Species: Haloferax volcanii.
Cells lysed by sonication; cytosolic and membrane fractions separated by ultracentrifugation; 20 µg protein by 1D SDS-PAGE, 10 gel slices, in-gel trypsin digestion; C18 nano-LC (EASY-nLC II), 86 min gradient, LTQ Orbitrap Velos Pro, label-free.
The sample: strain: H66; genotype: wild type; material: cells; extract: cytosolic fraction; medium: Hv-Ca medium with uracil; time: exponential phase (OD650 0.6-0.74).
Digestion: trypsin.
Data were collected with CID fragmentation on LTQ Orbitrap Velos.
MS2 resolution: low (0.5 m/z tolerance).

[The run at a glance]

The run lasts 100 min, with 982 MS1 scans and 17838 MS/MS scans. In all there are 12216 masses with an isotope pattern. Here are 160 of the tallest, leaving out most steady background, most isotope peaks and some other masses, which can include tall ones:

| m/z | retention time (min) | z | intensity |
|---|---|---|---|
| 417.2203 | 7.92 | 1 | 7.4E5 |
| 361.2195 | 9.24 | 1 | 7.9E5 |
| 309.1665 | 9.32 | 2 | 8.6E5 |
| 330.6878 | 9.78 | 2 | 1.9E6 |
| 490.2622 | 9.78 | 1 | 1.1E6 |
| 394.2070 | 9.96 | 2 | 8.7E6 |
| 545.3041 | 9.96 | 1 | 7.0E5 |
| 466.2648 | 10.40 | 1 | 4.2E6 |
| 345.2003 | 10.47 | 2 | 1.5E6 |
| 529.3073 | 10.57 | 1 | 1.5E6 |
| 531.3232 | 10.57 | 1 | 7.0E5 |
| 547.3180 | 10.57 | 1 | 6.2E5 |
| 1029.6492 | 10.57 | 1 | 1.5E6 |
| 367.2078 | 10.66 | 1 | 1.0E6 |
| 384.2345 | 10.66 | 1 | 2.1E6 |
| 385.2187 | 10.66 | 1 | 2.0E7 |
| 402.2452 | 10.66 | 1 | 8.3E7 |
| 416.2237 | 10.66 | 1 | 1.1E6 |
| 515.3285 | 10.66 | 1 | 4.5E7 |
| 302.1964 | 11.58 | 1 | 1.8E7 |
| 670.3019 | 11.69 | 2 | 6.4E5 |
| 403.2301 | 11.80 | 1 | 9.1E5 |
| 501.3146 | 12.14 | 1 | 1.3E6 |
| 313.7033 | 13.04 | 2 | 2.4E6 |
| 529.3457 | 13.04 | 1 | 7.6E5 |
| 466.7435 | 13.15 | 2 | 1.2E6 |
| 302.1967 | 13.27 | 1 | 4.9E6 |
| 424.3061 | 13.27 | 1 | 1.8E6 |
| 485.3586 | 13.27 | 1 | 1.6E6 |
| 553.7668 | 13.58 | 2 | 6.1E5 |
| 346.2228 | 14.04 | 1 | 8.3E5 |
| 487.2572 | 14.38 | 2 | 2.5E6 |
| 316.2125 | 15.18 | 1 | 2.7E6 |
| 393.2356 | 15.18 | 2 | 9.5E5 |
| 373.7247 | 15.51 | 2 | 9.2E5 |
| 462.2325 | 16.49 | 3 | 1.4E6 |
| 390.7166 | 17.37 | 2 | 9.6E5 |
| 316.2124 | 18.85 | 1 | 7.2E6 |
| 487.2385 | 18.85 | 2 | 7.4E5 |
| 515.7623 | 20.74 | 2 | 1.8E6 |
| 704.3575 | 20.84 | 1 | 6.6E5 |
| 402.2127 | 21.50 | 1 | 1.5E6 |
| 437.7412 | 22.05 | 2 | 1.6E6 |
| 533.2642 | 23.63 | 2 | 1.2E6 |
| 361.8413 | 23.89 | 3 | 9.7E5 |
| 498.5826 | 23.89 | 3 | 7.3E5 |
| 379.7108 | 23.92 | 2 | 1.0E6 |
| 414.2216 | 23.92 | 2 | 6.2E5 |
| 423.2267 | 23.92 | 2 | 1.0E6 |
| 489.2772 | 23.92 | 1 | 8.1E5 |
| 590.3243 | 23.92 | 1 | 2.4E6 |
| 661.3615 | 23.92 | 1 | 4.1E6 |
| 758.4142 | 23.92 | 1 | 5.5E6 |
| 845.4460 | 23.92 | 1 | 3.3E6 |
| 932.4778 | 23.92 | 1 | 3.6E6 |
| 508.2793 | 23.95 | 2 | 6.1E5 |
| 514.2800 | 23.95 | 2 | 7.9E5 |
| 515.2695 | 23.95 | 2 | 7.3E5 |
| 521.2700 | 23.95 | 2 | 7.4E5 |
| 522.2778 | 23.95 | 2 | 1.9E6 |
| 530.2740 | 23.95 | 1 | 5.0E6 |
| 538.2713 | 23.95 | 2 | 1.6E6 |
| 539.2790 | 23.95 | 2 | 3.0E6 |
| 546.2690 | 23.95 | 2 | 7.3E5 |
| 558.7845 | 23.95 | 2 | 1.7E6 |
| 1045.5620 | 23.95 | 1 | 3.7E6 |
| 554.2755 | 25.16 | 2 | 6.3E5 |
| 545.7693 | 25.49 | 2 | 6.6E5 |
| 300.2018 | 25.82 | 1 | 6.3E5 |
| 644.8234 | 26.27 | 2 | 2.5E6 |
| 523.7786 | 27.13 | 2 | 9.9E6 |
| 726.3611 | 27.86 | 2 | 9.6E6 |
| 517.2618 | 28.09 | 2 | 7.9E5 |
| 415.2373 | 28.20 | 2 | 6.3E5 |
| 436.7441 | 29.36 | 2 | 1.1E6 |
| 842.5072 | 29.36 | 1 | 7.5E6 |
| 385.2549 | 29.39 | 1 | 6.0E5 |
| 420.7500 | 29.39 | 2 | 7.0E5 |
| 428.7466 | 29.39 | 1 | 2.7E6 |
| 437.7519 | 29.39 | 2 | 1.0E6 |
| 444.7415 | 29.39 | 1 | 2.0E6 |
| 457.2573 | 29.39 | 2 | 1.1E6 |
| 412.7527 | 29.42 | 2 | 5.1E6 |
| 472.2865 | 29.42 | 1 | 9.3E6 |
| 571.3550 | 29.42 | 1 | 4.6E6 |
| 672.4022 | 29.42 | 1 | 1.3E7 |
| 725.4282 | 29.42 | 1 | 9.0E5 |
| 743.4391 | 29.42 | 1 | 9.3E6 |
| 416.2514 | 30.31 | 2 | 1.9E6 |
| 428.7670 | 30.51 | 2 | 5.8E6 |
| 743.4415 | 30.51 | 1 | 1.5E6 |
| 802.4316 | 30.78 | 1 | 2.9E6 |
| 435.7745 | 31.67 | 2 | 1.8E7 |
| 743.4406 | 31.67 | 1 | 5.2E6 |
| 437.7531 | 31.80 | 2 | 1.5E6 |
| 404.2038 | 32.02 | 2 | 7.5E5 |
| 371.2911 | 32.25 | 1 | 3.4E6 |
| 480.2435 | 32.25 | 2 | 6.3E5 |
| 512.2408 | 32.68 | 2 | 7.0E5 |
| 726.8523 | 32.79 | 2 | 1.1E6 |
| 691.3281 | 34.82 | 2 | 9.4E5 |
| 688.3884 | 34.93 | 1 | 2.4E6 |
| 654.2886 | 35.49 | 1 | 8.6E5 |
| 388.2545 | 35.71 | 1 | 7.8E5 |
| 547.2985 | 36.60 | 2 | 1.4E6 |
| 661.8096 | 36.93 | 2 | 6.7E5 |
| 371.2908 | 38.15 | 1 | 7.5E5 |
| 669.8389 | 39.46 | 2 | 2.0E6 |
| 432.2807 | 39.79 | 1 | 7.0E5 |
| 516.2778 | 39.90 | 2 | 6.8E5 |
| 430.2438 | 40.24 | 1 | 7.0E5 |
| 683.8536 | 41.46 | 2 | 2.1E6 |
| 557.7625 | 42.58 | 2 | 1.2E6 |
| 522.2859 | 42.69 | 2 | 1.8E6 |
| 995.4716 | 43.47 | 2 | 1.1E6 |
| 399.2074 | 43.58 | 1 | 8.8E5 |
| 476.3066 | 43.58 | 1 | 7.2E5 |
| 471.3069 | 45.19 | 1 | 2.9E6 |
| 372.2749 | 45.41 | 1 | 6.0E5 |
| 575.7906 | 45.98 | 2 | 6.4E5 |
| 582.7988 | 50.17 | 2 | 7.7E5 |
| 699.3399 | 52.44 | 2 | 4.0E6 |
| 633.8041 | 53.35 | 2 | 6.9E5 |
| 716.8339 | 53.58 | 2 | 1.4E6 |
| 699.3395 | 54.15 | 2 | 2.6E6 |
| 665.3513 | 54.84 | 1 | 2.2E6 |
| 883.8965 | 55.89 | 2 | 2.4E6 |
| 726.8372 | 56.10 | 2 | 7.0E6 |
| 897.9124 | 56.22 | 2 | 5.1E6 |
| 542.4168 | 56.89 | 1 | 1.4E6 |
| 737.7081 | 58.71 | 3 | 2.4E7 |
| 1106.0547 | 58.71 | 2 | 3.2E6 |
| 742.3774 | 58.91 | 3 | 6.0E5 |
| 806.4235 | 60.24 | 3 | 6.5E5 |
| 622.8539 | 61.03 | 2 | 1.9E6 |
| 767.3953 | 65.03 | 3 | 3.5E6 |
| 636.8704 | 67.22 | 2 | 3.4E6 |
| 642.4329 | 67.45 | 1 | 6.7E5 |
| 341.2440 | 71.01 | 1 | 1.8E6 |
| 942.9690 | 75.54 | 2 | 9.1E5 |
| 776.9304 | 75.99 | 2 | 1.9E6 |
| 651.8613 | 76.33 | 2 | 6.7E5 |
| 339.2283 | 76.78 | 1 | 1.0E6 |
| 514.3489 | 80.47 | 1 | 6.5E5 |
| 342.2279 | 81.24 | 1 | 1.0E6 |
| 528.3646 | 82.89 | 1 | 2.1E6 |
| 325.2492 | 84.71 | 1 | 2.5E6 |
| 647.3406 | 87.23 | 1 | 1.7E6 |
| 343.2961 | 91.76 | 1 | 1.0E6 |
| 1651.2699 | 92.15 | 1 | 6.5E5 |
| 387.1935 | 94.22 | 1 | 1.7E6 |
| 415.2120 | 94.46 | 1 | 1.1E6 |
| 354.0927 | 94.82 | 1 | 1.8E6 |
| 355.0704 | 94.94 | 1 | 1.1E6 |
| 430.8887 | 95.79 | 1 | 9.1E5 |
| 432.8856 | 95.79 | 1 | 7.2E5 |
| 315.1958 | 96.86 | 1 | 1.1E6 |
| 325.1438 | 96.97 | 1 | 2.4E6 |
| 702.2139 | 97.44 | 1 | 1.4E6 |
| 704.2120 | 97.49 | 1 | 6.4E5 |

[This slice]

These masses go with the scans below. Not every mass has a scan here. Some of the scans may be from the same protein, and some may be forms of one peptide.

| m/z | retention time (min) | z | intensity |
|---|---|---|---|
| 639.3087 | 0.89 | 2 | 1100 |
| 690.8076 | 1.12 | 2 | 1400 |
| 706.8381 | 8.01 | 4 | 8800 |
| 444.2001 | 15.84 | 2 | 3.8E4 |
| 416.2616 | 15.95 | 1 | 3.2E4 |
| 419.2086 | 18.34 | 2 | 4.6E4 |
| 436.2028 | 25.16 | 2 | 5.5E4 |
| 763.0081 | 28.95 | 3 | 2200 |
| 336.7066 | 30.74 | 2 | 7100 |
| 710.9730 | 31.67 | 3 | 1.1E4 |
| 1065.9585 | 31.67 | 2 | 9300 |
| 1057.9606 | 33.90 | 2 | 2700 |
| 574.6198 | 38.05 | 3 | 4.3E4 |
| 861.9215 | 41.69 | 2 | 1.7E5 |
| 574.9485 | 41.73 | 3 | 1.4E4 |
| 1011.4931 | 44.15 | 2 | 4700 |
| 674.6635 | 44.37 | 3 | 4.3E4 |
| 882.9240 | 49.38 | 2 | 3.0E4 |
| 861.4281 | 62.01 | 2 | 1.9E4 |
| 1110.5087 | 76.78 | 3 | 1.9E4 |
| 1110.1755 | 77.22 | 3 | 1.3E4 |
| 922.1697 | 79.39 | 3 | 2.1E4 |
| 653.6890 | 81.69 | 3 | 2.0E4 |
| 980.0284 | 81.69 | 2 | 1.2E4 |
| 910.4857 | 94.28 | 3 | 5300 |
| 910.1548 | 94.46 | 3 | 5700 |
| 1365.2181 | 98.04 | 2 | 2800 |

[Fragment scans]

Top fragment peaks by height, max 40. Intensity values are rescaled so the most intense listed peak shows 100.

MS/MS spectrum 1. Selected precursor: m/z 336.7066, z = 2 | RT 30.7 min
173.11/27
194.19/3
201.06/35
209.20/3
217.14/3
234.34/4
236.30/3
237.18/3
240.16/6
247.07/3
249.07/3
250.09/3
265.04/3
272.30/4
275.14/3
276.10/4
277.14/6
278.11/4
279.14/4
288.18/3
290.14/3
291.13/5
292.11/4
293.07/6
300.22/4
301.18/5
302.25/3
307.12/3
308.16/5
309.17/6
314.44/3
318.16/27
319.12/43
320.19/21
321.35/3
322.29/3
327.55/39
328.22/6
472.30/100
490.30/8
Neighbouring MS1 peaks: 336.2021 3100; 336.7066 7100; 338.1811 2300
Plausible peptides: none found

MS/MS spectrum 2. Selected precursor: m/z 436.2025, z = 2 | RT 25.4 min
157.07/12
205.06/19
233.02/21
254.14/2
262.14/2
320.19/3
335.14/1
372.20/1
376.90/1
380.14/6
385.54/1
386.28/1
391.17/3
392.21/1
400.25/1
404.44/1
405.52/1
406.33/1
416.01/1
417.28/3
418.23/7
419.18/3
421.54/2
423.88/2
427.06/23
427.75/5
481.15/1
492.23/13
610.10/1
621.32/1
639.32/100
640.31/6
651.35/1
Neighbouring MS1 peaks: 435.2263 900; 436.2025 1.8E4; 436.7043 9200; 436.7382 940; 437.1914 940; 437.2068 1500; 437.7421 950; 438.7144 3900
Plausible peptides:
1. TMFTESR: 99%
Source protein: Type IV pilin N-terminal domain-containing protein (JK351_15115, A0A8T5CSQ4)
Ion assignments:
639.32,y5
427.06,precursor-H2O++
233.02,b2
205.06,a2
492.23,y4
157.07,y1-H2O
640.31,y5 13C
380.14,b3
391.17,y3
320.19,y5++
262.14,y2
392.21,y3 13C

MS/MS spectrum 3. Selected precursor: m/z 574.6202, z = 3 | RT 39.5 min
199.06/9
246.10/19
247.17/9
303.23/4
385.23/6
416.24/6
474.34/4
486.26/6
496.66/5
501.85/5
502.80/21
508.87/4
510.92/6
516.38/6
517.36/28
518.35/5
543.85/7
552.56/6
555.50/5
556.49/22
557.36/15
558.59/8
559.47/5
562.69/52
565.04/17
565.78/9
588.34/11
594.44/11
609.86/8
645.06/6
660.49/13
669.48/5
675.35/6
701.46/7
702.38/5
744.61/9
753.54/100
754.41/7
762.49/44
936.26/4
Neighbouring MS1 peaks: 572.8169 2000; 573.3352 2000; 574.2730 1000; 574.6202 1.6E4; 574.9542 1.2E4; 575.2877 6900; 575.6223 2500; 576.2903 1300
Plausible peptides:
1. VVWTSESGSNSATLQR: 99%
Source protein: Type IV pilin N-terminal domain-containing protein (JK351_15115, A0A8T5CSQ4)
Ion assignments:
753.54,y14-H2O++
762.49,y14++
517.36,y4
660.49,y13-H2O++
588.34,y5
594.44,b12-H2O++
199.06,b2
609.86,y12-H2O++
701.46,b14-H2O++
416.24,y3
486.26,b4
510.92,y10++
675.35,y6
385.23,b3
501.85,y10-H2O++
518.35,y4 13C
669.48,y13++
303.23,y2

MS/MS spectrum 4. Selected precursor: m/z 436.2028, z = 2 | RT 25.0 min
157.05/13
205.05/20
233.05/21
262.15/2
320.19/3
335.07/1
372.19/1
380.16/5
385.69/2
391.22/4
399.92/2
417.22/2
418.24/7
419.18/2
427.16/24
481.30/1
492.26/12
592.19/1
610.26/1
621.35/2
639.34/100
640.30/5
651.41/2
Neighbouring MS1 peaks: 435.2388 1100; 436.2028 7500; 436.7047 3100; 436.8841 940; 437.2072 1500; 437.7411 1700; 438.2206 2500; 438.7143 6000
Same precursor as scan 2 and at about the same time. The peaks in common include scan 2's b2, b3, y2, y3, y4, y5 and y5++.
Plausible peptides:
1. TMFTESR: 99%
Source protein: Type IV pilin N-terminal domain-containing protein (JK351_15115, A0A8T5CSQ4)
Ion assignments:
639.34,y5
427.16,precursor-H2O++
233.05,b2
205.05,a2
157.05,y1-H2O
492.26,y4
380.16,b3
640.30,y5 13C
391.22,y3
320.19,y5++
262.15,y2
621.35,y5-H2O
610.26,b5
481.30,b4

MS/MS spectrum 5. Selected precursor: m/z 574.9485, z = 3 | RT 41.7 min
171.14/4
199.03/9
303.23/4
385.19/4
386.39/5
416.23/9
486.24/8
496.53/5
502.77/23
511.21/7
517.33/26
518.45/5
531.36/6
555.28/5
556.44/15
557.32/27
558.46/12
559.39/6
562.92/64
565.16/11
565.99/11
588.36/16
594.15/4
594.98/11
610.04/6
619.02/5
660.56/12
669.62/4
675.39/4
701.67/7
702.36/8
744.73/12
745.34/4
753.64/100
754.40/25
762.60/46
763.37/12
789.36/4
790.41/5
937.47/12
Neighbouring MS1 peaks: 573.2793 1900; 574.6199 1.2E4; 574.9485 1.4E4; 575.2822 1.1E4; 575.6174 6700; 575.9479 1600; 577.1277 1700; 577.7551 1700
Against scan 3, this peptide measures about 0.98 Da heavier. Shared peaks include that scan's b4, y2, y3, y4, y5, y6, y10++ and y14++.
Plausible peptides:
1. VVWTSESGSN[+0.9840]SATLQR: 95%
Source protein: Type IV pilin N-terminal domain-containing protein (JK351_15115, A0A8T5CSQ4)
Ion assignments:
762.60,y14++
517.33,y4
588.36,y5
594.98,b12-H2O++
416.23,y3
199.03,b2
702.36,b6
486.24,b4
511.21,y10++
790.41,y7
518.45,y4 13C
555.28,b5-H2O
789.36,b7
385.19,b3
675.39,y6
171.14,a2
303.23,y2

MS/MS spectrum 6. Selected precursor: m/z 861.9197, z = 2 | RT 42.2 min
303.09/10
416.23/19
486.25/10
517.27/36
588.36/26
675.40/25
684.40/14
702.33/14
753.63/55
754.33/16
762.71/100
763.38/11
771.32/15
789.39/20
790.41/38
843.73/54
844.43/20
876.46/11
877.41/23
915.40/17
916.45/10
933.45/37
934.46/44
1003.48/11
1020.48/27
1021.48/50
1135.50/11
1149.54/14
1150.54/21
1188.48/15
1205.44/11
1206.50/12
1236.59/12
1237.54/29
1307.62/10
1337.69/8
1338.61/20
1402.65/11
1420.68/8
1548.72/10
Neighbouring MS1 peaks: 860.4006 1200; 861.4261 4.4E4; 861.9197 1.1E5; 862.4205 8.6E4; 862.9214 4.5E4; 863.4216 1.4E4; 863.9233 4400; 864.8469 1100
Same neutral mass as scan 5, in a different charge state and at about the same time. Shared peaks include that scan's b7, y2, y3, y4, y5, y6, y7 and y14++.
Plausible peptides:
1. VVWTSESGSN[+0.9840]SATLQR: 98%
Source protein: Type IV pilin N-terminal domain-containing protein (JK351_15115, A0A8T5CSQ4)
Ion assignments:
762.71,y14++
1021.48,y10
934.46,y9
790.41,y7
933.45,b9
517.27,y4
1237.54,y12
1020.48,a10
588.36,y5
675.40,y6
877.41,y8
1150.54,y11
1338.61,y13
789.39,b7
416.23,y3
915.40,b9-H2O
771.32,b7-H2O
1188.48,b12-H2O
684.40,b6-H2O
702.33,b6
1206.50,b12
1135.50,b11
1402.65,b14-H2O
1003.48,y10-H2O
486.25,b4
1548.72,b15
1307.62,b13
303.09,y2
1420.68,b14

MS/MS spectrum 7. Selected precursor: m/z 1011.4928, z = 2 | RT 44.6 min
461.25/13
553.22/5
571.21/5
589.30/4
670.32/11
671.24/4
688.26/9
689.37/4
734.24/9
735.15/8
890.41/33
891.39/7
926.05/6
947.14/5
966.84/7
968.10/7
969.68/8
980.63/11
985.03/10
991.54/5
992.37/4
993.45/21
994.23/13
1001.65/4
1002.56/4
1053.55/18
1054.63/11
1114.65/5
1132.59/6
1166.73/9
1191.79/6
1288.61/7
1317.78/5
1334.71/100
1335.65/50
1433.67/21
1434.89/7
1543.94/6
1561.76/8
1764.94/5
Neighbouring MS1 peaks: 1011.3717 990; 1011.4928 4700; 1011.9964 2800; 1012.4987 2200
Plausible peptides:
1. EKSEDVPALYGVGTDGAASR: 90%
Source protein: Proteasome assembly chaperone family protein (FQA18_02125, A0A558GEU5)
Ion assignments:
1334.71,y14
1335.65,y14 13C
890.41,y10
1433.67,y15
1053.55,y11
461.25,y5
1054.63,y11 13C
670.32,b6-H2O
1166.73,y12
688.26,b6
734.24,y8
969.68,b9
1561.76,b15
1288.61,b12
891.39,y10 13C
1132.59,b10
1764.94,y18
1114.65,b10-H2O
571.21,b5-H2O
947.14,y19++
689.37,b6 13C
1002.56,precursor-H2O++
589.30,b5

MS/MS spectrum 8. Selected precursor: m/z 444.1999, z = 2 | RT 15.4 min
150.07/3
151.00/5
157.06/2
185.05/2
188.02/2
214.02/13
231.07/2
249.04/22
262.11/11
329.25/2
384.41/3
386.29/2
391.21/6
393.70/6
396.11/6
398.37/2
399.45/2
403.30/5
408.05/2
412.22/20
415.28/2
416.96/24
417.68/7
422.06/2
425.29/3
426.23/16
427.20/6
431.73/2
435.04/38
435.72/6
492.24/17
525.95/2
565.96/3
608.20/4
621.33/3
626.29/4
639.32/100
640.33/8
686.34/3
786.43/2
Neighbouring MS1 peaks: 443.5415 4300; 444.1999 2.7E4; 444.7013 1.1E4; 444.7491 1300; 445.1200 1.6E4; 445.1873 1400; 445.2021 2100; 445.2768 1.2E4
Compared with scan 4, this peptide measures about 15.99 Da heavier. The peaks in common include scan 4's y2, y3, y4 and y5. Moved by the same mass: that scan's b2 to 249.04, b3 to 396.11, b5 to 626.29.
Plausible peptides:
1. TM[+15.9949]FTESR: 99%
Source protein: Type IV pilin N-terminal domain-containing protein (JK351_15115, A0A8T5CSQ4)
Ion assignments:
639.32,y5
435.04,precursor-H2O++
249.04,b2
492.24,y4
262.11,y2
640.33,y5 13C
396.11,b3
391.21,y3
393.70,y6++
626.29,b5
608.20,b5-H2O
621.33,y5-H2O
231.07,b2-H2O

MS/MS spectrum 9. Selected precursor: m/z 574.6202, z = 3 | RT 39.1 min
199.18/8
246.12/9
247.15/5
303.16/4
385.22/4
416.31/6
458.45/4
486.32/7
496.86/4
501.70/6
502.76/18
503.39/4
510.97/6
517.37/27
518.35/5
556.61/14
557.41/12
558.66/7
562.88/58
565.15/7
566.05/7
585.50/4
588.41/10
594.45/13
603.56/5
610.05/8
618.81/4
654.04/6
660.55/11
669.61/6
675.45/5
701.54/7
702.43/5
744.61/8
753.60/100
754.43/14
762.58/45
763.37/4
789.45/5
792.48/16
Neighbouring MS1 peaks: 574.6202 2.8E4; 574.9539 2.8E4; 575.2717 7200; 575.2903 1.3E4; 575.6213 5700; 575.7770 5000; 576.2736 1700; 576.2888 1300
Same precursor as scan 3 and at about the same time. Recurring here: scan 3's y2, y3, y4, y5, y6, y10++, y13++ and y14++.
Plausible peptides:
1. VVWTSESGSNSATLQR: 99%
Source protein: Type IV pilin N-terminal domain-containing protein (JK351_15115, A0A8T5CSQ4)
Ion assignments:
753.60,y14-H2O++
762.58,y14++
517.37,y4
594.45,b12-H2O++
660.55,y13-H2O++
588.41,y5
199.18,b2
610.05,y12-H2O++
486.32,b4
416.31,y3
669.61,y13++
654.04,b13++
510.97,y10++
675.45,y6
518.35,y4 13C
385.22,b3
618.81,y12++
303.16,y2

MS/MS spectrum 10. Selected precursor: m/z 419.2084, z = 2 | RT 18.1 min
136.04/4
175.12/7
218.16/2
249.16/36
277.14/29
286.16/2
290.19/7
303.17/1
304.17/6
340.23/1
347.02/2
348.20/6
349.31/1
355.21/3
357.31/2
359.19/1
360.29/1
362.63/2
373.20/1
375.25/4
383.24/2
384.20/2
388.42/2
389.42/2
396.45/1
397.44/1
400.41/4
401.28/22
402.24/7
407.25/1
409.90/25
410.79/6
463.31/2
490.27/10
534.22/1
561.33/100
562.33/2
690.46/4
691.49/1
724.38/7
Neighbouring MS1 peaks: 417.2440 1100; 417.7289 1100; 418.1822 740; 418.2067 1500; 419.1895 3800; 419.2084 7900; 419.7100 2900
Plausible peptides:
1. LYADAER: 99%
Source protein: Proteasome assembly chaperone family protein (FQA18_02125, A0A558GEU5)
Ion assignments:
561.33,y5
249.16,a2
277.14,b2
409.90,precursor-H2O++
490.27,y4
175.12,y1
724.38,y6
304.17,y2
348.20,b3
375.25,y3
136.04,imm Y
562.33,y5 13C
463.31,b4

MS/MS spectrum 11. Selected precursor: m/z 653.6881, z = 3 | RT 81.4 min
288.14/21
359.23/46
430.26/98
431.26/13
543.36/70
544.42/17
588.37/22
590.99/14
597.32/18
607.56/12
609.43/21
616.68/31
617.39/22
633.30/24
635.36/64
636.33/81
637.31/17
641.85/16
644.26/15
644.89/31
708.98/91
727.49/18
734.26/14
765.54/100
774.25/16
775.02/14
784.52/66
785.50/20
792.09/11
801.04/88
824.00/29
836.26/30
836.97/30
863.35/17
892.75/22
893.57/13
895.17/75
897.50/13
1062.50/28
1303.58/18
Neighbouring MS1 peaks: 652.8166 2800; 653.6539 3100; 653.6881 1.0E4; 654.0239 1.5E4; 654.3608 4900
Plausible peptides:
1. AVFEDATEAQIGALLAALR: 99%
Source protein: Anthranilate phosphoribosyltransferase (trpD, P52562)
Ion assignments:
765.54,b15++
430.26,y4
708.98,b14++
801.04,b16++
895.17,y17++
543.36,y5
784.52,y8
359.23,y3
616.68,b12++
836.26,b17++
1062.50,b10
633.30,b6
588.37,b11++
288.14,y2
785.50,y8 13C
1303.58,b13
727.49,y7
863.35,b8
544.42,y5 13C
734.26,b7
897.50,y9
431.26,y4 13C
792.09,b16-H2O++

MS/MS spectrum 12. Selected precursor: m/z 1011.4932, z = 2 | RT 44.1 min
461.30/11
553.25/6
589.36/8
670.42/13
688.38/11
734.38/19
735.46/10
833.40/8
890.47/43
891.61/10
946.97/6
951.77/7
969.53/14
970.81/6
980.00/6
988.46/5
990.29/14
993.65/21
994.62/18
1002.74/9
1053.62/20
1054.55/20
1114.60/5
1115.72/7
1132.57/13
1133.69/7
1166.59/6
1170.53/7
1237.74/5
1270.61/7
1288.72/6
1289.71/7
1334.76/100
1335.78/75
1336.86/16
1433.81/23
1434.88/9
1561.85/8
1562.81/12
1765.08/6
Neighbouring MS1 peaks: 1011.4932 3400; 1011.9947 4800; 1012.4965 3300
The same precursor as scan 7. Recurring here: that scan's y8, y10, y11, y12, y14, y15, y18 and y19++.
Plausible peptides:
1. EKSEDVPALYGVGTDGAASR: 99%
Source protein: Proteasome assembly chaperone family protein (FQA18_02125, A0A558GEU5)
Ion assignments:
1334.76,y14
1335.78,y14 13C
890.47,y10
1433.81,y15
1053.62,y11
734.38,y8
969.53,b9
1132.57,b10
670.42,b6-H2O
461.30,y5
688.38,b6
891.61,y10 13C
735.46,y8 13C
1434.88,y15 13C
1002.74,precursor-H2O++
833.40,y9
1561.85,b15
589.36,b5
1133.69,b10 13C
1115.72,b10-NH3
1270.61,b12-H2O
1765.08,y18
946.97,y19++
1166.59,y12
1288.72,b12
1114.60,b10-H2O
1237.74,y13

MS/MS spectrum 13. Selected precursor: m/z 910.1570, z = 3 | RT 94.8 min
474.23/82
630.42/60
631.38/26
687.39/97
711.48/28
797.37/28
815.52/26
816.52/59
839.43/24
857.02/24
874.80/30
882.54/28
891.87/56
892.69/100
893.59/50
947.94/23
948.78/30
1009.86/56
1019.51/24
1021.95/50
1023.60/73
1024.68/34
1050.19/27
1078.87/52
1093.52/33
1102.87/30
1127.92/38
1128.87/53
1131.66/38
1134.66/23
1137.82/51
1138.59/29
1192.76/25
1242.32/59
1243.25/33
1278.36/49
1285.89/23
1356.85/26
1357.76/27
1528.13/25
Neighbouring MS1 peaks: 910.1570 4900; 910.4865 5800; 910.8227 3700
Plausible peptides:
1. DLILANAGAAIYVAGLADSLEGGVEVAR: 90%
Source protein: Anthranilate phosphoribosyltransferase (trpD, P52562)
Ion assignments:
687.39,y7
474.23,y4
1023.60,b11
630.42,y6
1242.32,b26++
816.52,y8
1009.86,y21++
1078.87,b23++
1137.82,y24++
1021.95,b21++
1127.92,b24++
1131.66,y11
1024.68,b11 13C
711.48,b7
882.54,a10
1357.76,b14 13C
1050.19,b22++
631.38,y6 13C
1356.85,b14
1192.76,b25++
839.43,b9
857.02,b18++
947.94,b20-H2O++
1285.89,b13

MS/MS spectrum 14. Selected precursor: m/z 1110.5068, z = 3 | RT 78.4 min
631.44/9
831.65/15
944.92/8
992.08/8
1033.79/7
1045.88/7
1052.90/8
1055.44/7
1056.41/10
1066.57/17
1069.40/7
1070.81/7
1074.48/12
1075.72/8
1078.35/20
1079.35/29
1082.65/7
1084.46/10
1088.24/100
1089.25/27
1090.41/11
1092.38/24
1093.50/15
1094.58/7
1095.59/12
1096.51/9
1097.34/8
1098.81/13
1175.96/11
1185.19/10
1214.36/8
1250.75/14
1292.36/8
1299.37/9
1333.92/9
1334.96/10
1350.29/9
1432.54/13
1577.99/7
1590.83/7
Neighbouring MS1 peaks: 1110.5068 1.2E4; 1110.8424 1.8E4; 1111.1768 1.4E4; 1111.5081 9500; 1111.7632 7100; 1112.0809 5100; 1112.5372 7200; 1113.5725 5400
Plausible peptides:
1. WSTLGSDTISAGESVVVQDTDEDGFAN[+0.9840]GDTVR: 30%
2. WSTLGSDTISAGESVVVQDTDEDGFANGDTVR picked at isotope +1: 5%
Source protein: Type IV pilin N-terminal domain-containing protein (JK351_15115, A0A8T5CSQ4), if the peptide is right
Ion assignments for the first candidate:
1185.19,y23++
1334.96,b26++
1299.37,b25++
1292.36,y25++
1590.83,b16

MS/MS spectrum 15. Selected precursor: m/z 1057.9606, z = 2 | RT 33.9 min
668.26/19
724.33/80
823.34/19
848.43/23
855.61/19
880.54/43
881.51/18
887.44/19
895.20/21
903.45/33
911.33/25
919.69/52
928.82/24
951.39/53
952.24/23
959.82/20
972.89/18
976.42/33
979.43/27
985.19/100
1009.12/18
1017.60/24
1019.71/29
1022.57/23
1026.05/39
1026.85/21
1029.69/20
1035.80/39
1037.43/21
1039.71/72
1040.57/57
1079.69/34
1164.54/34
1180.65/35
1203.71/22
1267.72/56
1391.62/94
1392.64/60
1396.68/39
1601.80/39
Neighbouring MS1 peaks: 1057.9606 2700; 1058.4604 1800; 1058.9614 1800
Plausible peptides:
1. MQQSDEESTQARPLGM[+15.9949]YQ: 99%
Source protein: Proteasome assembly chaperone family protein (FQA18_02125, A0A558GEU5)
Ion assignments:
985.19,b17++
1391.62,b12
724.33,y6
1392.64,b12 13C
1267.72,y11
951.39,y8
880.54,y7
1601.80,b14
1396.68,y12
1180.65,y10
1164.54,b10
1079.69,y9
903.45,b16++
928.82,y16++
848.43,b7
952.24,y8 13C
855.61,y15-H2O++
881.51,y7 13C

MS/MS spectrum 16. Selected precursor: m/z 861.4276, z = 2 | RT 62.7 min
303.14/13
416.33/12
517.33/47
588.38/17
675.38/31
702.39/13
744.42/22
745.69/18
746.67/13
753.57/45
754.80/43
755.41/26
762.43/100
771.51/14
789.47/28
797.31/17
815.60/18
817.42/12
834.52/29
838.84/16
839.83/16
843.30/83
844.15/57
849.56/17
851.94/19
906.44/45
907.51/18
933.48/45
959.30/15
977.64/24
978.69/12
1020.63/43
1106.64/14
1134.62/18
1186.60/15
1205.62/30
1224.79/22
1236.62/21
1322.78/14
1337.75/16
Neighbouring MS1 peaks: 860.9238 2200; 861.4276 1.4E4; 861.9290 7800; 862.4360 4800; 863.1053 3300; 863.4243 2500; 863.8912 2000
The same neutral mass as scan 3, in a different charge state, but 23 min later. Recurring here: scan 3's y2, y3, y4, y5, y6 and y14++.
Plausible peptides:
1. VVWTSESGSNSATLQR: 80%
2. LVWTDEAGSSSATLQR picked at isotope +1: 20%
Source protein: Type IV pilin N-terminal domain-containing protein (JK351_15115, A0A8T5CSQ4), if the peptide is right
Ion assignments for the first candidate:
762.43,y14++
517.33,y4
933.48,y9
753.57,y14-H2O++
1020.63,y10
675.38,y6
1205.62,b12
789.47,y7 or b7
1236.62,y12
1134.62,b11
588.38,y5
1337.75,y13
771.51,b7-H2O or y7-H2O
303.14,y2
702.39,b6
416.33,y3

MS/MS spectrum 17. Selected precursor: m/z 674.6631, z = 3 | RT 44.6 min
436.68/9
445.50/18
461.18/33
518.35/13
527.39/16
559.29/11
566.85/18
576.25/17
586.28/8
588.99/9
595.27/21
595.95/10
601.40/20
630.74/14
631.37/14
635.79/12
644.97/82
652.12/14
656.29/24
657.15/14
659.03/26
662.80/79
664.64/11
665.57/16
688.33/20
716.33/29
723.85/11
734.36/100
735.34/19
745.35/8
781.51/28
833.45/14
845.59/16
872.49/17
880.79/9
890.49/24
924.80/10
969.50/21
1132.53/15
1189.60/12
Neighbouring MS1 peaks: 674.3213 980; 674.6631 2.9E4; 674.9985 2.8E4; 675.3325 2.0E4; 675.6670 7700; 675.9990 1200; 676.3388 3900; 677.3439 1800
The same neutral mass as scan 7, at another charge and at about the same time. Shared peaks include scan 7's b6, b9, b10, y5, y8 and y10.
Plausible peptides:
1. EKSEDVPALYGVGTDGAASR: 99%
Source protein: Proteasome assembly chaperone family protein (FQA18_02125, A0A558GEU5)
Ion assignments:
734.36,y8
644.97,b12++
461.18,y5
716.33,y8-H2O
781.51,b15++
659.03,y14-H2O++
890.49,y10
595.27,b11++
969.50,b9
688.33,b6
735.34,y8 13C
566.85,b10++
576.25,y6
845.59,b17++
527.39,y11++
1132.53,b10
833.45,y9
635.79,b12-H2O++
1189.60,b11
723.85,b14++
559.29,y6-NH3
880.79,b18++
586.28,b11-H2O++

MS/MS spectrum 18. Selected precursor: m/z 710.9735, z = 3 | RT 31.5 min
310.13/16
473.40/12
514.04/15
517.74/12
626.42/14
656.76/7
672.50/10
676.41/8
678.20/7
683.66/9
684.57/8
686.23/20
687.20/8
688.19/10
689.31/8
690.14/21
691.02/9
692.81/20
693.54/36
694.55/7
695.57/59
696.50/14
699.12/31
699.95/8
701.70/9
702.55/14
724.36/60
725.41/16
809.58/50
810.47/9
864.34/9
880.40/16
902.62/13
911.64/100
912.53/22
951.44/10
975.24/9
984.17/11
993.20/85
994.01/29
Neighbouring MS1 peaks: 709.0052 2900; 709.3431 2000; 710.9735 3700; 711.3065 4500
Relative to scan 15, this peptide measures about 15.99 Da heavier. Recurring here: that scan's y6, y7 and y8. Moved by the same mass, divided by the ion's charge: scan 15's b16++ to 911.64, b17++ to 993.20.
Plausible peptides:
1. M[+15.9949]QQSDEESTQARPLGM[+15.9949]YQ: 90%
Source protein: Proteasome assembly chaperone family protein (FQA18_02125, A0A558GEU5)
Ion assignments:
911.64,b16++
993.20,b17++
724.36,y6
809.58,b14++
699.12,y12++
725.41,y6 13C
880.40,y7
310.13,y2
514.04,y4
626.42,b11++
517.74,b9-H2O++
951.44,y8
864.34,b7 or y15++

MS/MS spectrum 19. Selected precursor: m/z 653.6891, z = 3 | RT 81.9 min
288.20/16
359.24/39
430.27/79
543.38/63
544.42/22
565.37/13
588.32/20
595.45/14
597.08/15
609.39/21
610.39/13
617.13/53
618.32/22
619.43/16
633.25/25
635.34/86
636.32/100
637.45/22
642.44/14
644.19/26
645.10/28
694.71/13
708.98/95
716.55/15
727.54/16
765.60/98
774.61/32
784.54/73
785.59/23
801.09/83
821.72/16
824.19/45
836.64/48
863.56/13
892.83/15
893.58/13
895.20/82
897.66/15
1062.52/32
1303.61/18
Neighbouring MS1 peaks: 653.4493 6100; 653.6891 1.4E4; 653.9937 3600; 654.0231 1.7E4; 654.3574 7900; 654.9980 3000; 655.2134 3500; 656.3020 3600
Same precursor as scan 11 and at about the same time. Recurring here: scan 11's y2, y3, y4, y5, y7, y8, y9 and y17++.
Plausible peptides:
1. AVFEDATEAQIGALLAALR: 99%
Source protein: Anthranilate phosphoribosyltransferase (trpD, P52562)
Ion assignments:
765.60,b15++
708.98,b14++
801.09,b16++
895.20,y17++
430.27,y4
784.54,y8
543.38,y5
617.13,b12++
836.64,b17++
359.24,y3
1062.52,b10
633.25,b6
785.59,y8 13C
544.42,y5 13C
588.32,b11++
1303.61,b13
288.20,y2
821.72,y16++
727.54,y7
897.66,y9
892.83,b18++

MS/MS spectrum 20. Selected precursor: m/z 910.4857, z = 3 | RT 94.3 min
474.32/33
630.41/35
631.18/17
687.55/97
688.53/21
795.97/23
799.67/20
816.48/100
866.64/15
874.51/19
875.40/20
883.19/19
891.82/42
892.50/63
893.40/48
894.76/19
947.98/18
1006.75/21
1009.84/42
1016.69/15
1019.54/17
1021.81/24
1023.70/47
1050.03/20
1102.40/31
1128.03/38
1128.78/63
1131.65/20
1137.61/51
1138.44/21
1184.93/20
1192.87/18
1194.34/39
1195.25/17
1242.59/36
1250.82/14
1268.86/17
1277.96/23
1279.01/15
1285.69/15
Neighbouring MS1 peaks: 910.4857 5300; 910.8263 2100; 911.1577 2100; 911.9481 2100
Plausible peptides:
1. DLILANAGAAIYVAGLADSLEGGVEVAR picked at isotope +1: 85%
Source protein: Anthranilate phosphoribosyltransferase (trpD, P52562)
Ion assignments:
816.48,y8
1137.61,y24++
1023.70,b11
1009.84,y21++
891.82,b19-H2O++
1194.34,y25++
1128.03,b24++
1242.59,b26++
630.41,y6
474.32,y4
1102.40,y23++
1021.81,b21++
1277.96,b27++
1131.65,y11
799.67,b17++
1050.03,b22++
1192.87,b25++
1016.69,y10
1285.69,b13
1250.82,y26++

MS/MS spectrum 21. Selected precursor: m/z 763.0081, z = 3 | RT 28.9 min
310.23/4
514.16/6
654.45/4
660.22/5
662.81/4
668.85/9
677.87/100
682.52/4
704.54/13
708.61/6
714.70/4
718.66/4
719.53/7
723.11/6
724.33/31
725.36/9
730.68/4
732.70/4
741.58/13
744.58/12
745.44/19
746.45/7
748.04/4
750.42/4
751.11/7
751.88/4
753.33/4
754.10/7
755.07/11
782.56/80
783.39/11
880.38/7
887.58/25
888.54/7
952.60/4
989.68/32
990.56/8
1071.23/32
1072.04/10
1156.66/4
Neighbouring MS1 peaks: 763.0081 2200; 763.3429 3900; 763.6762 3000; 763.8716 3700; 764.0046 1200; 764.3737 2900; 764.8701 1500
Compared with scan 18, this peptide measures about 156.10 Da heavier. The peaks in common include that scan's y2, y4, y6 and y7. Moved by the same mass, divided by the ion's charge: scan 18's b11++ to 704.54 (b12++ here), b14++ to 887.58 (b15++ here), b16++ to 989.68 (b17++ here), b17++ to 1071.23 (b18++ here).
Plausible peptides:
1. RM[+15.9949]QQSDEESTQARPLGM[+15.9949]YQ: 90%
Source protein: Proteasome assembly chaperone family protein (FQA18_02125, A0A558GEU5)
Ion assignments:
782.56,b13++
1071.23,b18++
989.68,b17++
724.33,y6
887.58,b15++
745.44,b6-NH3
704.54,b12++
668.85,b11++
725.36,y6 13C
880.38,y7
746.45,b6-NH3 13C
514.16,y4
310.23,y2

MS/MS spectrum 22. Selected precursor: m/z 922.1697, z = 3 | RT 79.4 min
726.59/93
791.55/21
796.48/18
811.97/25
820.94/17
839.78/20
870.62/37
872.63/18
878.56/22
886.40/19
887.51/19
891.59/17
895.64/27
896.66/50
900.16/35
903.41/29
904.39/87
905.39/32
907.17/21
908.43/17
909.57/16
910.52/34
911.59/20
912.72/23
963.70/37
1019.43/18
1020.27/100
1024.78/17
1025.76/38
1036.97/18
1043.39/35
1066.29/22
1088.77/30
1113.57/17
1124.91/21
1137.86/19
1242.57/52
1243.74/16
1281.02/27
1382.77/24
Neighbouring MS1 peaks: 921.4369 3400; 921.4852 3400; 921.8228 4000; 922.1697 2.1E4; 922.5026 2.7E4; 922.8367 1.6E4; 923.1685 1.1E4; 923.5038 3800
Plausible peptides:
1. VLAEELTDELESPTLVEGLPGVGLVGK: 90%
Source protein: Proteasome assembly chaperone family protein (FQA18_02125, A0A558GEU5)
Ion assignments:
1020.27,b19++
726.59,y8
1242.57,b11
896.66,y10
1025.76,y11
870.62,b16++
963.70,b18++
1124.91,y12
839.78,y9
1137.86,b22-H2O++
1113.57,b10
820.94,b15++
1243.74,b11 13C

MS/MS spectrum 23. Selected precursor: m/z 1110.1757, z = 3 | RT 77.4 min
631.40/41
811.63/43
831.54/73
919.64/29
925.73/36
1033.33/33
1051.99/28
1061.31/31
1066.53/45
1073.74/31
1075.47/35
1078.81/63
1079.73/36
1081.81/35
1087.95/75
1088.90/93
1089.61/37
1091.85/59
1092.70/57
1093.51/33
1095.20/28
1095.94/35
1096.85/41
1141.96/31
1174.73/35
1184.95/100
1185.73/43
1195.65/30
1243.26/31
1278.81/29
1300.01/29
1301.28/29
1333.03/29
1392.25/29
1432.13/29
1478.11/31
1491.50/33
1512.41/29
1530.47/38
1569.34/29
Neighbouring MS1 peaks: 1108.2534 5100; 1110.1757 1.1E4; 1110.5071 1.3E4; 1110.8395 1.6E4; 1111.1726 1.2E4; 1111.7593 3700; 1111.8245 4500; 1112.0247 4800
Plausible peptides:
1. WSTLGSDTISAGESVVVQDTDEDGFANGDTVR: 60%
Source protein: Type IV pilin N-terminal domain-containing protein (JK351_15115, A0A8T5CSQ4), if the peptide is right
Ion assignments:
1184.95,y23++
1075.47,b21++
1491.50,b15
1478.11,y29++ or b29++
919.64,y17++

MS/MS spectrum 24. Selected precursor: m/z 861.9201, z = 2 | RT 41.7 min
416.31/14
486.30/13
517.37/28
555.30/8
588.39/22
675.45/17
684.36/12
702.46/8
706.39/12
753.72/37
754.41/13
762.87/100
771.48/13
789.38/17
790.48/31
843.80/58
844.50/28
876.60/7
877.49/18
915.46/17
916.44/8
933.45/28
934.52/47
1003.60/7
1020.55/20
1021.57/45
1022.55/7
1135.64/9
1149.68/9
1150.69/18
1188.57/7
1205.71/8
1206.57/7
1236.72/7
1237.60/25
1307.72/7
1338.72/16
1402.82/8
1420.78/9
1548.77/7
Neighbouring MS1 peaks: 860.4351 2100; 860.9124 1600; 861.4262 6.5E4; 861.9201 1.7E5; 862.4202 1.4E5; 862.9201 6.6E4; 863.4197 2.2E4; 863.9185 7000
The same precursor as scan 6 and at about the same time. Shared peaks include scan 6's y7, y8, y9, y10, y11, y12, y13 and y14++.
Plausible peptides:
1. VVWTSESGSN[+0.9840]SATLQR: 98%
Source protein: Type IV pilin N-terminal domain-containing protein (JK351_15115, A0A8T5CSQ4)
Ion assignments:
762.87,y14++
934.52,y9
1021.57,y10
790.48,y7
517.37,y4
933.45,b9
1237.60,y12
588.39,y5
1020.55,a10
1150.69,y11
877.49,y8
915.46,b9-H2O
789.38,b7
675.45,y6
1338.72,y13
416.31,y3
771.48,b7-H2O
486.30,b4
684.36,b6-H2O
1135.64,b11
1420.78,b14
702.46,b6
555.30,b5-H2O
1402.82,b14-H2O
1188.57,b12-H2O
1003.60,y10-H2O
1307.72,b13
1206.57,b12
1022.55,y10 13C
1548.77,b15

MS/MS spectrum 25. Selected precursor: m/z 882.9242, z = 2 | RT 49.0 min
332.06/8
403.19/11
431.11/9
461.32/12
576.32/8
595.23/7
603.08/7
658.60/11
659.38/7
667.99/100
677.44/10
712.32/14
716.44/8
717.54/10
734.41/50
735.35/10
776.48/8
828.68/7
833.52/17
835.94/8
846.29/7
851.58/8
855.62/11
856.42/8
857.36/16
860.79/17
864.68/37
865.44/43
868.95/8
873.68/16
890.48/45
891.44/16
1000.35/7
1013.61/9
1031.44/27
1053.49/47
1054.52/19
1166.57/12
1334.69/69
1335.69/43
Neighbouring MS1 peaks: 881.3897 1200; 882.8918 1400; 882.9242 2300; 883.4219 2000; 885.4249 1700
Relative to scan 17, this peptide measures about 257.13 Da lighter. The peaks in common include that scan's y5, y6, y8, y9 and y10. Moved by the same mass: scan 17's b6 to 431.11 (b4 here), b9 to 712.32 (b7 here).
Plausible peptides:
1. SEDVPALYGVGTDGAASR: 99%
Source protein: Proteasome assembly chaperone family protein (FQA18_02125, A0A558GEU5)
Ion assignments:
667.99,y14++
1334.69,y14
734.41,y8
1053.49,y11
890.48,y10
1335.69,y14 13C
1031.44,b10
1054.52,y11 13C
833.52,y9
857.36,b8-H2O
891.44,y10 13C
712.32,b7
1166.57,y12
461.32,y5
403.19,a4
717.54,y15++
735.35,y8 13C
677.44,y7
1013.61,b10-H2O
431.11,b4
576.32,y6
332.06,b3
716.44,y8-H2O

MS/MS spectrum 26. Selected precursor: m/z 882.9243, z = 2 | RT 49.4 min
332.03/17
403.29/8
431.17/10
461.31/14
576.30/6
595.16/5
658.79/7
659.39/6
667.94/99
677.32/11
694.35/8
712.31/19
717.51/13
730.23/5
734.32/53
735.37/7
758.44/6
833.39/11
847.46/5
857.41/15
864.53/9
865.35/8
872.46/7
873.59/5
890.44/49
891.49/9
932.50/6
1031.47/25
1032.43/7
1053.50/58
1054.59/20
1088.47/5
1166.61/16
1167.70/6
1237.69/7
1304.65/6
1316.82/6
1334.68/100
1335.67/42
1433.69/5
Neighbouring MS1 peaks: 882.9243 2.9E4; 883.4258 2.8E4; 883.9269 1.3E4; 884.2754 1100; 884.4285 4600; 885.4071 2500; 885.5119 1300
The same precursor as scan 25 and at about the same time. Shared peaks include scan 25's y8, y9, y10, y11, y12, y14, y14++ and y15++.
Plausible peptides:
1. SEDVPALYGVGTDGAASR: 99%
Source protein: Proteasome assembly chaperone family protein (FQA18_02125, A0A558GEU5)
Ion assignments:
1334.68,y14
667.94,y14++
1053.50,y11
734.32,y8
890.44,y10
1335.67,y14 13C
1031.47,b10
1054.59,y11 13C
712.31,b7
332.03,b3
1166.61,y12
857.41,b8-H2O
461.31,y5
717.51,y15++
833.39,y9
677.32,y7
431.17,b4
891.49,y10 13C
694.35,b7-H2O
403.29,a4
735.37,y8 13C
658.79,y14-H2O++
1032.43,b10 13C
872.46,y10-H2O
1237.69,y13
1167.70,y12 13C
576.30,y6
932.50,b9
1304.65,b13
1088.47,b11
847.46,a8
1433.69,y15

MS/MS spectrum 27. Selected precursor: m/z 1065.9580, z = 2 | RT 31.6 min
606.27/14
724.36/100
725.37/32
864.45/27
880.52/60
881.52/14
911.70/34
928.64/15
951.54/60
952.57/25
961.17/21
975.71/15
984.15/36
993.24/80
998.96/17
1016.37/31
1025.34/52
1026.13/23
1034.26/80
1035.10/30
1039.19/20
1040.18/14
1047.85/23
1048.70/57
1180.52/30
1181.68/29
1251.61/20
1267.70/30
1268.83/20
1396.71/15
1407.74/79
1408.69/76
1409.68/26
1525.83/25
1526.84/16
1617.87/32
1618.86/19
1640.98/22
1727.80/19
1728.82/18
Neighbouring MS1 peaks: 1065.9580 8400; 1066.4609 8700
The same neutral mass as scan 18, in a different charge state and at about the same time. The peaks in common include scan 18's b16++, y6, y7 and y8.
Plausible peptides:
1. M[+15.9949]QQSDEESTQARPLGM[+15.9949]YQ: 99%
Source protein: Proteasome assembly chaperone family protein (FQA18_02125, A0A558GEU5)
Ion assignments:
724.36,y6
1407.74,b12
1408.69,b12 13C
880.52,y7
951.54,y8
911.70,b16++
1617.87,b14
725.37,y6 13C
1180.52,b10
1267.70,y11
864.45,b7
1525.83,y13
952.57,y8 13C
1640.98,y14
1268.83,y11 13C
1251.61,b11
1618.86,b14 13C
1727.80,y15
1728.82,y15 13C
1526.84,y13 13C
928.64,y16++
1396.71,y12
606.27,b5
881.52,y7 13C

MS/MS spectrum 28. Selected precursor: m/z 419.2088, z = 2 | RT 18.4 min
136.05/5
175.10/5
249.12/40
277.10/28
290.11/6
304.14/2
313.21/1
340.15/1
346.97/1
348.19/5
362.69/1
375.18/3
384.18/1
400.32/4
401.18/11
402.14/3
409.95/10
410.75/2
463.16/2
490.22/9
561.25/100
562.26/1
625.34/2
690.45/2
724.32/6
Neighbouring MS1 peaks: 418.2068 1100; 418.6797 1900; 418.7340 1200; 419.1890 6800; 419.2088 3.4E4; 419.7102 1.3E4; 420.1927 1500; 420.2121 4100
The same precursor as scan 10 and at about the same time. Shared peaks include that scan's b3, b4, y1, y2, y3, y4, y5 and y6.
Plausible peptides:
1. LYADAER: 99%
Source protein: Proteasome assembly chaperone family protein (FQA18_02125, A0A558GEU5)
Ion assignments:
561.25,y5
249.12,a2
277.10,b2
409.95,precursor-H2O++
490.22,y4
724.32,y6
348.19,b3
136.05,imm Y
175.10,y1
375.18,y3
304.14,y2
463.16,b4
562.26,y5 13C

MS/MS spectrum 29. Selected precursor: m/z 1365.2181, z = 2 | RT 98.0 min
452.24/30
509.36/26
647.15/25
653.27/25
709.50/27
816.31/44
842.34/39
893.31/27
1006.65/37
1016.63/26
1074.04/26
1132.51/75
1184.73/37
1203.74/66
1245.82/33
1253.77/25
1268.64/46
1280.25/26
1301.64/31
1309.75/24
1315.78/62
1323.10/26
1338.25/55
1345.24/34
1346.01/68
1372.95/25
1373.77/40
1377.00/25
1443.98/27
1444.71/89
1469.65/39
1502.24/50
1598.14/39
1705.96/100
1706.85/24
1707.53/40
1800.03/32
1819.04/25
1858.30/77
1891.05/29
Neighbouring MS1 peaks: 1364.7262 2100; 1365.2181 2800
Plausible peptides: no peptide assigned

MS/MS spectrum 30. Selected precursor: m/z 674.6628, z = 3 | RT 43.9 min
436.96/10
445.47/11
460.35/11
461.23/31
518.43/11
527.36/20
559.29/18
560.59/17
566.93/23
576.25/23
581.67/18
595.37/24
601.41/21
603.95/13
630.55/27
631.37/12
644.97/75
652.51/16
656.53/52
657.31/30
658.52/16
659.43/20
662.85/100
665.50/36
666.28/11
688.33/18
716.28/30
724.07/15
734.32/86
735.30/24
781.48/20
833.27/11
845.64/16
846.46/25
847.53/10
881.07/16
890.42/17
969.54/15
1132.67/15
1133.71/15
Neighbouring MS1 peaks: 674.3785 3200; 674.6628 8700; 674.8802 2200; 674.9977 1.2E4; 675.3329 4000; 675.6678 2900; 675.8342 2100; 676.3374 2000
The same precursor as scan 17. The peaks in common include that scan's b17++, b18++, y5, y6, y8, y9, y10 and y11++.
Plausible peptides:
1. EKSEDVPALYGVGTDGAASR: 90%
Source protein: Proteasome assembly chaperone family protein (FQA18_02125, A0A558GEU5)
Ion assignments:
734.32,y8
644.97,b12++
461.23,y5
716.28,y8-H2O
735.30,y8 13C
595.37,b11++
566.93,b10++
576.25,y6
527.36,y11++
781.48,b15++
688.33,b6
890.42,y10
845.64,b17++
881.07,b18++
724.07,b14++
969.54,b9
1132.67,b10
833.27,y9

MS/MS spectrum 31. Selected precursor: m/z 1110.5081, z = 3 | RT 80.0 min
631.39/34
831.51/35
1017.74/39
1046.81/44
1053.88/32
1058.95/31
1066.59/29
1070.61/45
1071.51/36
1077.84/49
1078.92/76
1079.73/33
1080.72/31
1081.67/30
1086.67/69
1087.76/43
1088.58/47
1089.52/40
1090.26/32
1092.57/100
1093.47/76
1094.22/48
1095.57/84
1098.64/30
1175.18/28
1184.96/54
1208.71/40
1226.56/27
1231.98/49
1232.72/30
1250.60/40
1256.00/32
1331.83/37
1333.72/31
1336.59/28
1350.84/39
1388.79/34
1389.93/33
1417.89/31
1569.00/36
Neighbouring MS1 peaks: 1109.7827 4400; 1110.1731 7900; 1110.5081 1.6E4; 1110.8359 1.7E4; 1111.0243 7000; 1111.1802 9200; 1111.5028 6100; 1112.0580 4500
Plausible peptides: no confident match

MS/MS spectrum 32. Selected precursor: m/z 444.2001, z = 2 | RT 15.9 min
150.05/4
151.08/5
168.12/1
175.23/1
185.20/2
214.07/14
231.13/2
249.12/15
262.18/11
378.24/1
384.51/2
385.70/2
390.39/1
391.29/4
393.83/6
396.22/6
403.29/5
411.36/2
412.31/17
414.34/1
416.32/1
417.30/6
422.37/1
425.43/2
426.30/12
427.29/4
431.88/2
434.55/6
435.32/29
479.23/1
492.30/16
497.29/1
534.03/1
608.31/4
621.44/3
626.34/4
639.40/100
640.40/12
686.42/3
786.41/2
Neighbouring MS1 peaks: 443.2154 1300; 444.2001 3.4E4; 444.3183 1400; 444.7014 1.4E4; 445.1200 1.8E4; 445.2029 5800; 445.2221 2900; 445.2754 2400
Same precursor as scan 8 and at about the same time. Shared peaks include scan 8's b2, b3, b5, y2, y3, y4, y5 and y6++.
Plausible peptides:
1. TM[+15.9949]FTESR: 99%
Source protein: Type IV pilin N-terminal domain-containing protein (JK351_15115, A0A8T5CSQ4)
Ion assignments:
639.40,y5
435.32,precursor-H2O++
492.30,y4
249.12,b2
640.40,y5 13C
262.18,y2
393.83,y6++
396.22,b3
608.31,b5-H2O
391.29,y3
626.34,b5
621.44,y5-H2O
497.29,b4

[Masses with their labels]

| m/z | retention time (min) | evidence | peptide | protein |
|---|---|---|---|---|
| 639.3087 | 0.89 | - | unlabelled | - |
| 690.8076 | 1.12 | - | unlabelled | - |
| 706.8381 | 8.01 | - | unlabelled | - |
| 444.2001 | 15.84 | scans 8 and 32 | TM[+15.9949]FTESR | Type IV pilin N-terminal domain-containing protein (A0A8T5CSQ4) |
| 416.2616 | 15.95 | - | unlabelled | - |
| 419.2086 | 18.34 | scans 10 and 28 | LYADAER | Proteasome assembly chaperone family protein (A0A558GEU5) |
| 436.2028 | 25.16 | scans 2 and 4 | TMFTESR | Type IV pilin N-terminal domain-containing protein (A0A8T5CSQ4) |
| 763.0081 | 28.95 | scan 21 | RM[+15.9949]QQSDEESTQARPLGM[+15.9949]YQ | Proteasome assembly chaperone family protein (A0A558GEU5) |
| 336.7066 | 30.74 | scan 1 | unlabelled | - |
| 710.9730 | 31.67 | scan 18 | M[+15.9949]QQSDEESTQARPLGM[+15.9949]YQ | Proteasome assembly chaperone family protein (A0A558GEU5) |
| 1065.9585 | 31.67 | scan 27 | M[+15.9949]QQSDEESTQARPLGM[+15.9949]YQ | Proteasome assembly chaperone family protein (A0A558GEU5) |
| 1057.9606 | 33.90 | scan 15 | MQQSDEESTQARPLGM[+15.9949]YQ | Proteasome assembly chaperone family protein (A0A558GEU5) |
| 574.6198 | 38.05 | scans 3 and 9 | VVWTSESGSNSATLQR | Type IV pilin N-terminal domain-containing protein (A0A8T5CSQ4) |
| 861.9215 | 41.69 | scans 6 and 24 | VVWTSESGSN[+0.9840]SATLQR | Type IV pilin N-terminal domain-containing protein (A0A8T5CSQ4) |
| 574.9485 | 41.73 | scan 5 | VVWTSESGSN[+0.9840]SATLQR | Type IV pilin N-terminal domain-containing protein (A0A8T5CSQ4) |
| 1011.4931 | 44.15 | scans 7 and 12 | EKSEDVPALYGVGTDGAASR | Proteasome assembly chaperone family protein (A0A558GEU5) |
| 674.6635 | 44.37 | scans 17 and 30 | EKSEDVPALYGVGTDGAASR | Proteasome assembly chaperone family protein (A0A558GEU5) |
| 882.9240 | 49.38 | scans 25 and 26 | SEDVPALYGVGTDGAASR | Proteasome assembly chaperone family protein (A0A558GEU5) |
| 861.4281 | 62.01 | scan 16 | VVWTSESGSNSATLQR (uncertain) | Type IV pilin N-terminal domain-containing protein (A0A8T5CSQ4), if the peptide is right |
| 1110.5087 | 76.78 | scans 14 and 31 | WSTLGSDTISAGESVVVQDTDEDGFAN[+0.9840]GDTVR (only a guess) | Type IV pilin N-terminal domain-containing protein (A0A8T5CSQ4), if the peptide is right |
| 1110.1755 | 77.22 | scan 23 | WSTLGSDTISAGESVVVQDTDEDGFANGDTVR (uncertain) | Type IV pilin N-terminal domain-containing protein (A0A8T5CSQ4), if the peptide is right |
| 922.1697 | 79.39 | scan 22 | VLAEELTDELESPTLVEGLPGVGLVGK | Proteasome assembly chaperone family protein (A0A558GEU5) |
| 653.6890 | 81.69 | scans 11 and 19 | AVFEDATEAQIGALLAALR | trpD |
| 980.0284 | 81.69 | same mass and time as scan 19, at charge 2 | AVFEDATEAQIGALLAALR | trpD |
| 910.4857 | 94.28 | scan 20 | DLILANAGAAIYVAGLADSLEGGVEVAR picked at isotope +1 | trpD |
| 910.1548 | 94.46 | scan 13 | DLILANAGAAIYVAGLADSLEGGVEVAR | trpD |
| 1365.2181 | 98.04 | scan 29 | unlabelled | - |

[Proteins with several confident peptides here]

- Scans 2, 3, 4, 5, 6, 8, 9, 24 and 32: 2 peptides of Type IV pilin N-terminal domain-containing protein (JK351_15115, A0A8T5CSQ4). These scans cover residues 5-11 and 126-141 of its 146 residues. Scans 14, 16 and 23 may belong here too.
- Scans 7, 10, 12, 15, 17, 18, 21, 22, 25, 26, 27, 28 and 30: 6 peptides of Proteasome assembly chaperone family protein (FQA18_02125, A0A558GEU5). These scans cover residues 6-32, 74-80, 123-142 and 230-248 of its 248 residues.
- Scans 11, 13, 19 and 20: 2 peptides of Anthranilate phosphoribosyltransferase (trpD, P52562). These scans cover residues 25-43 and 286-313 of its 331 residues.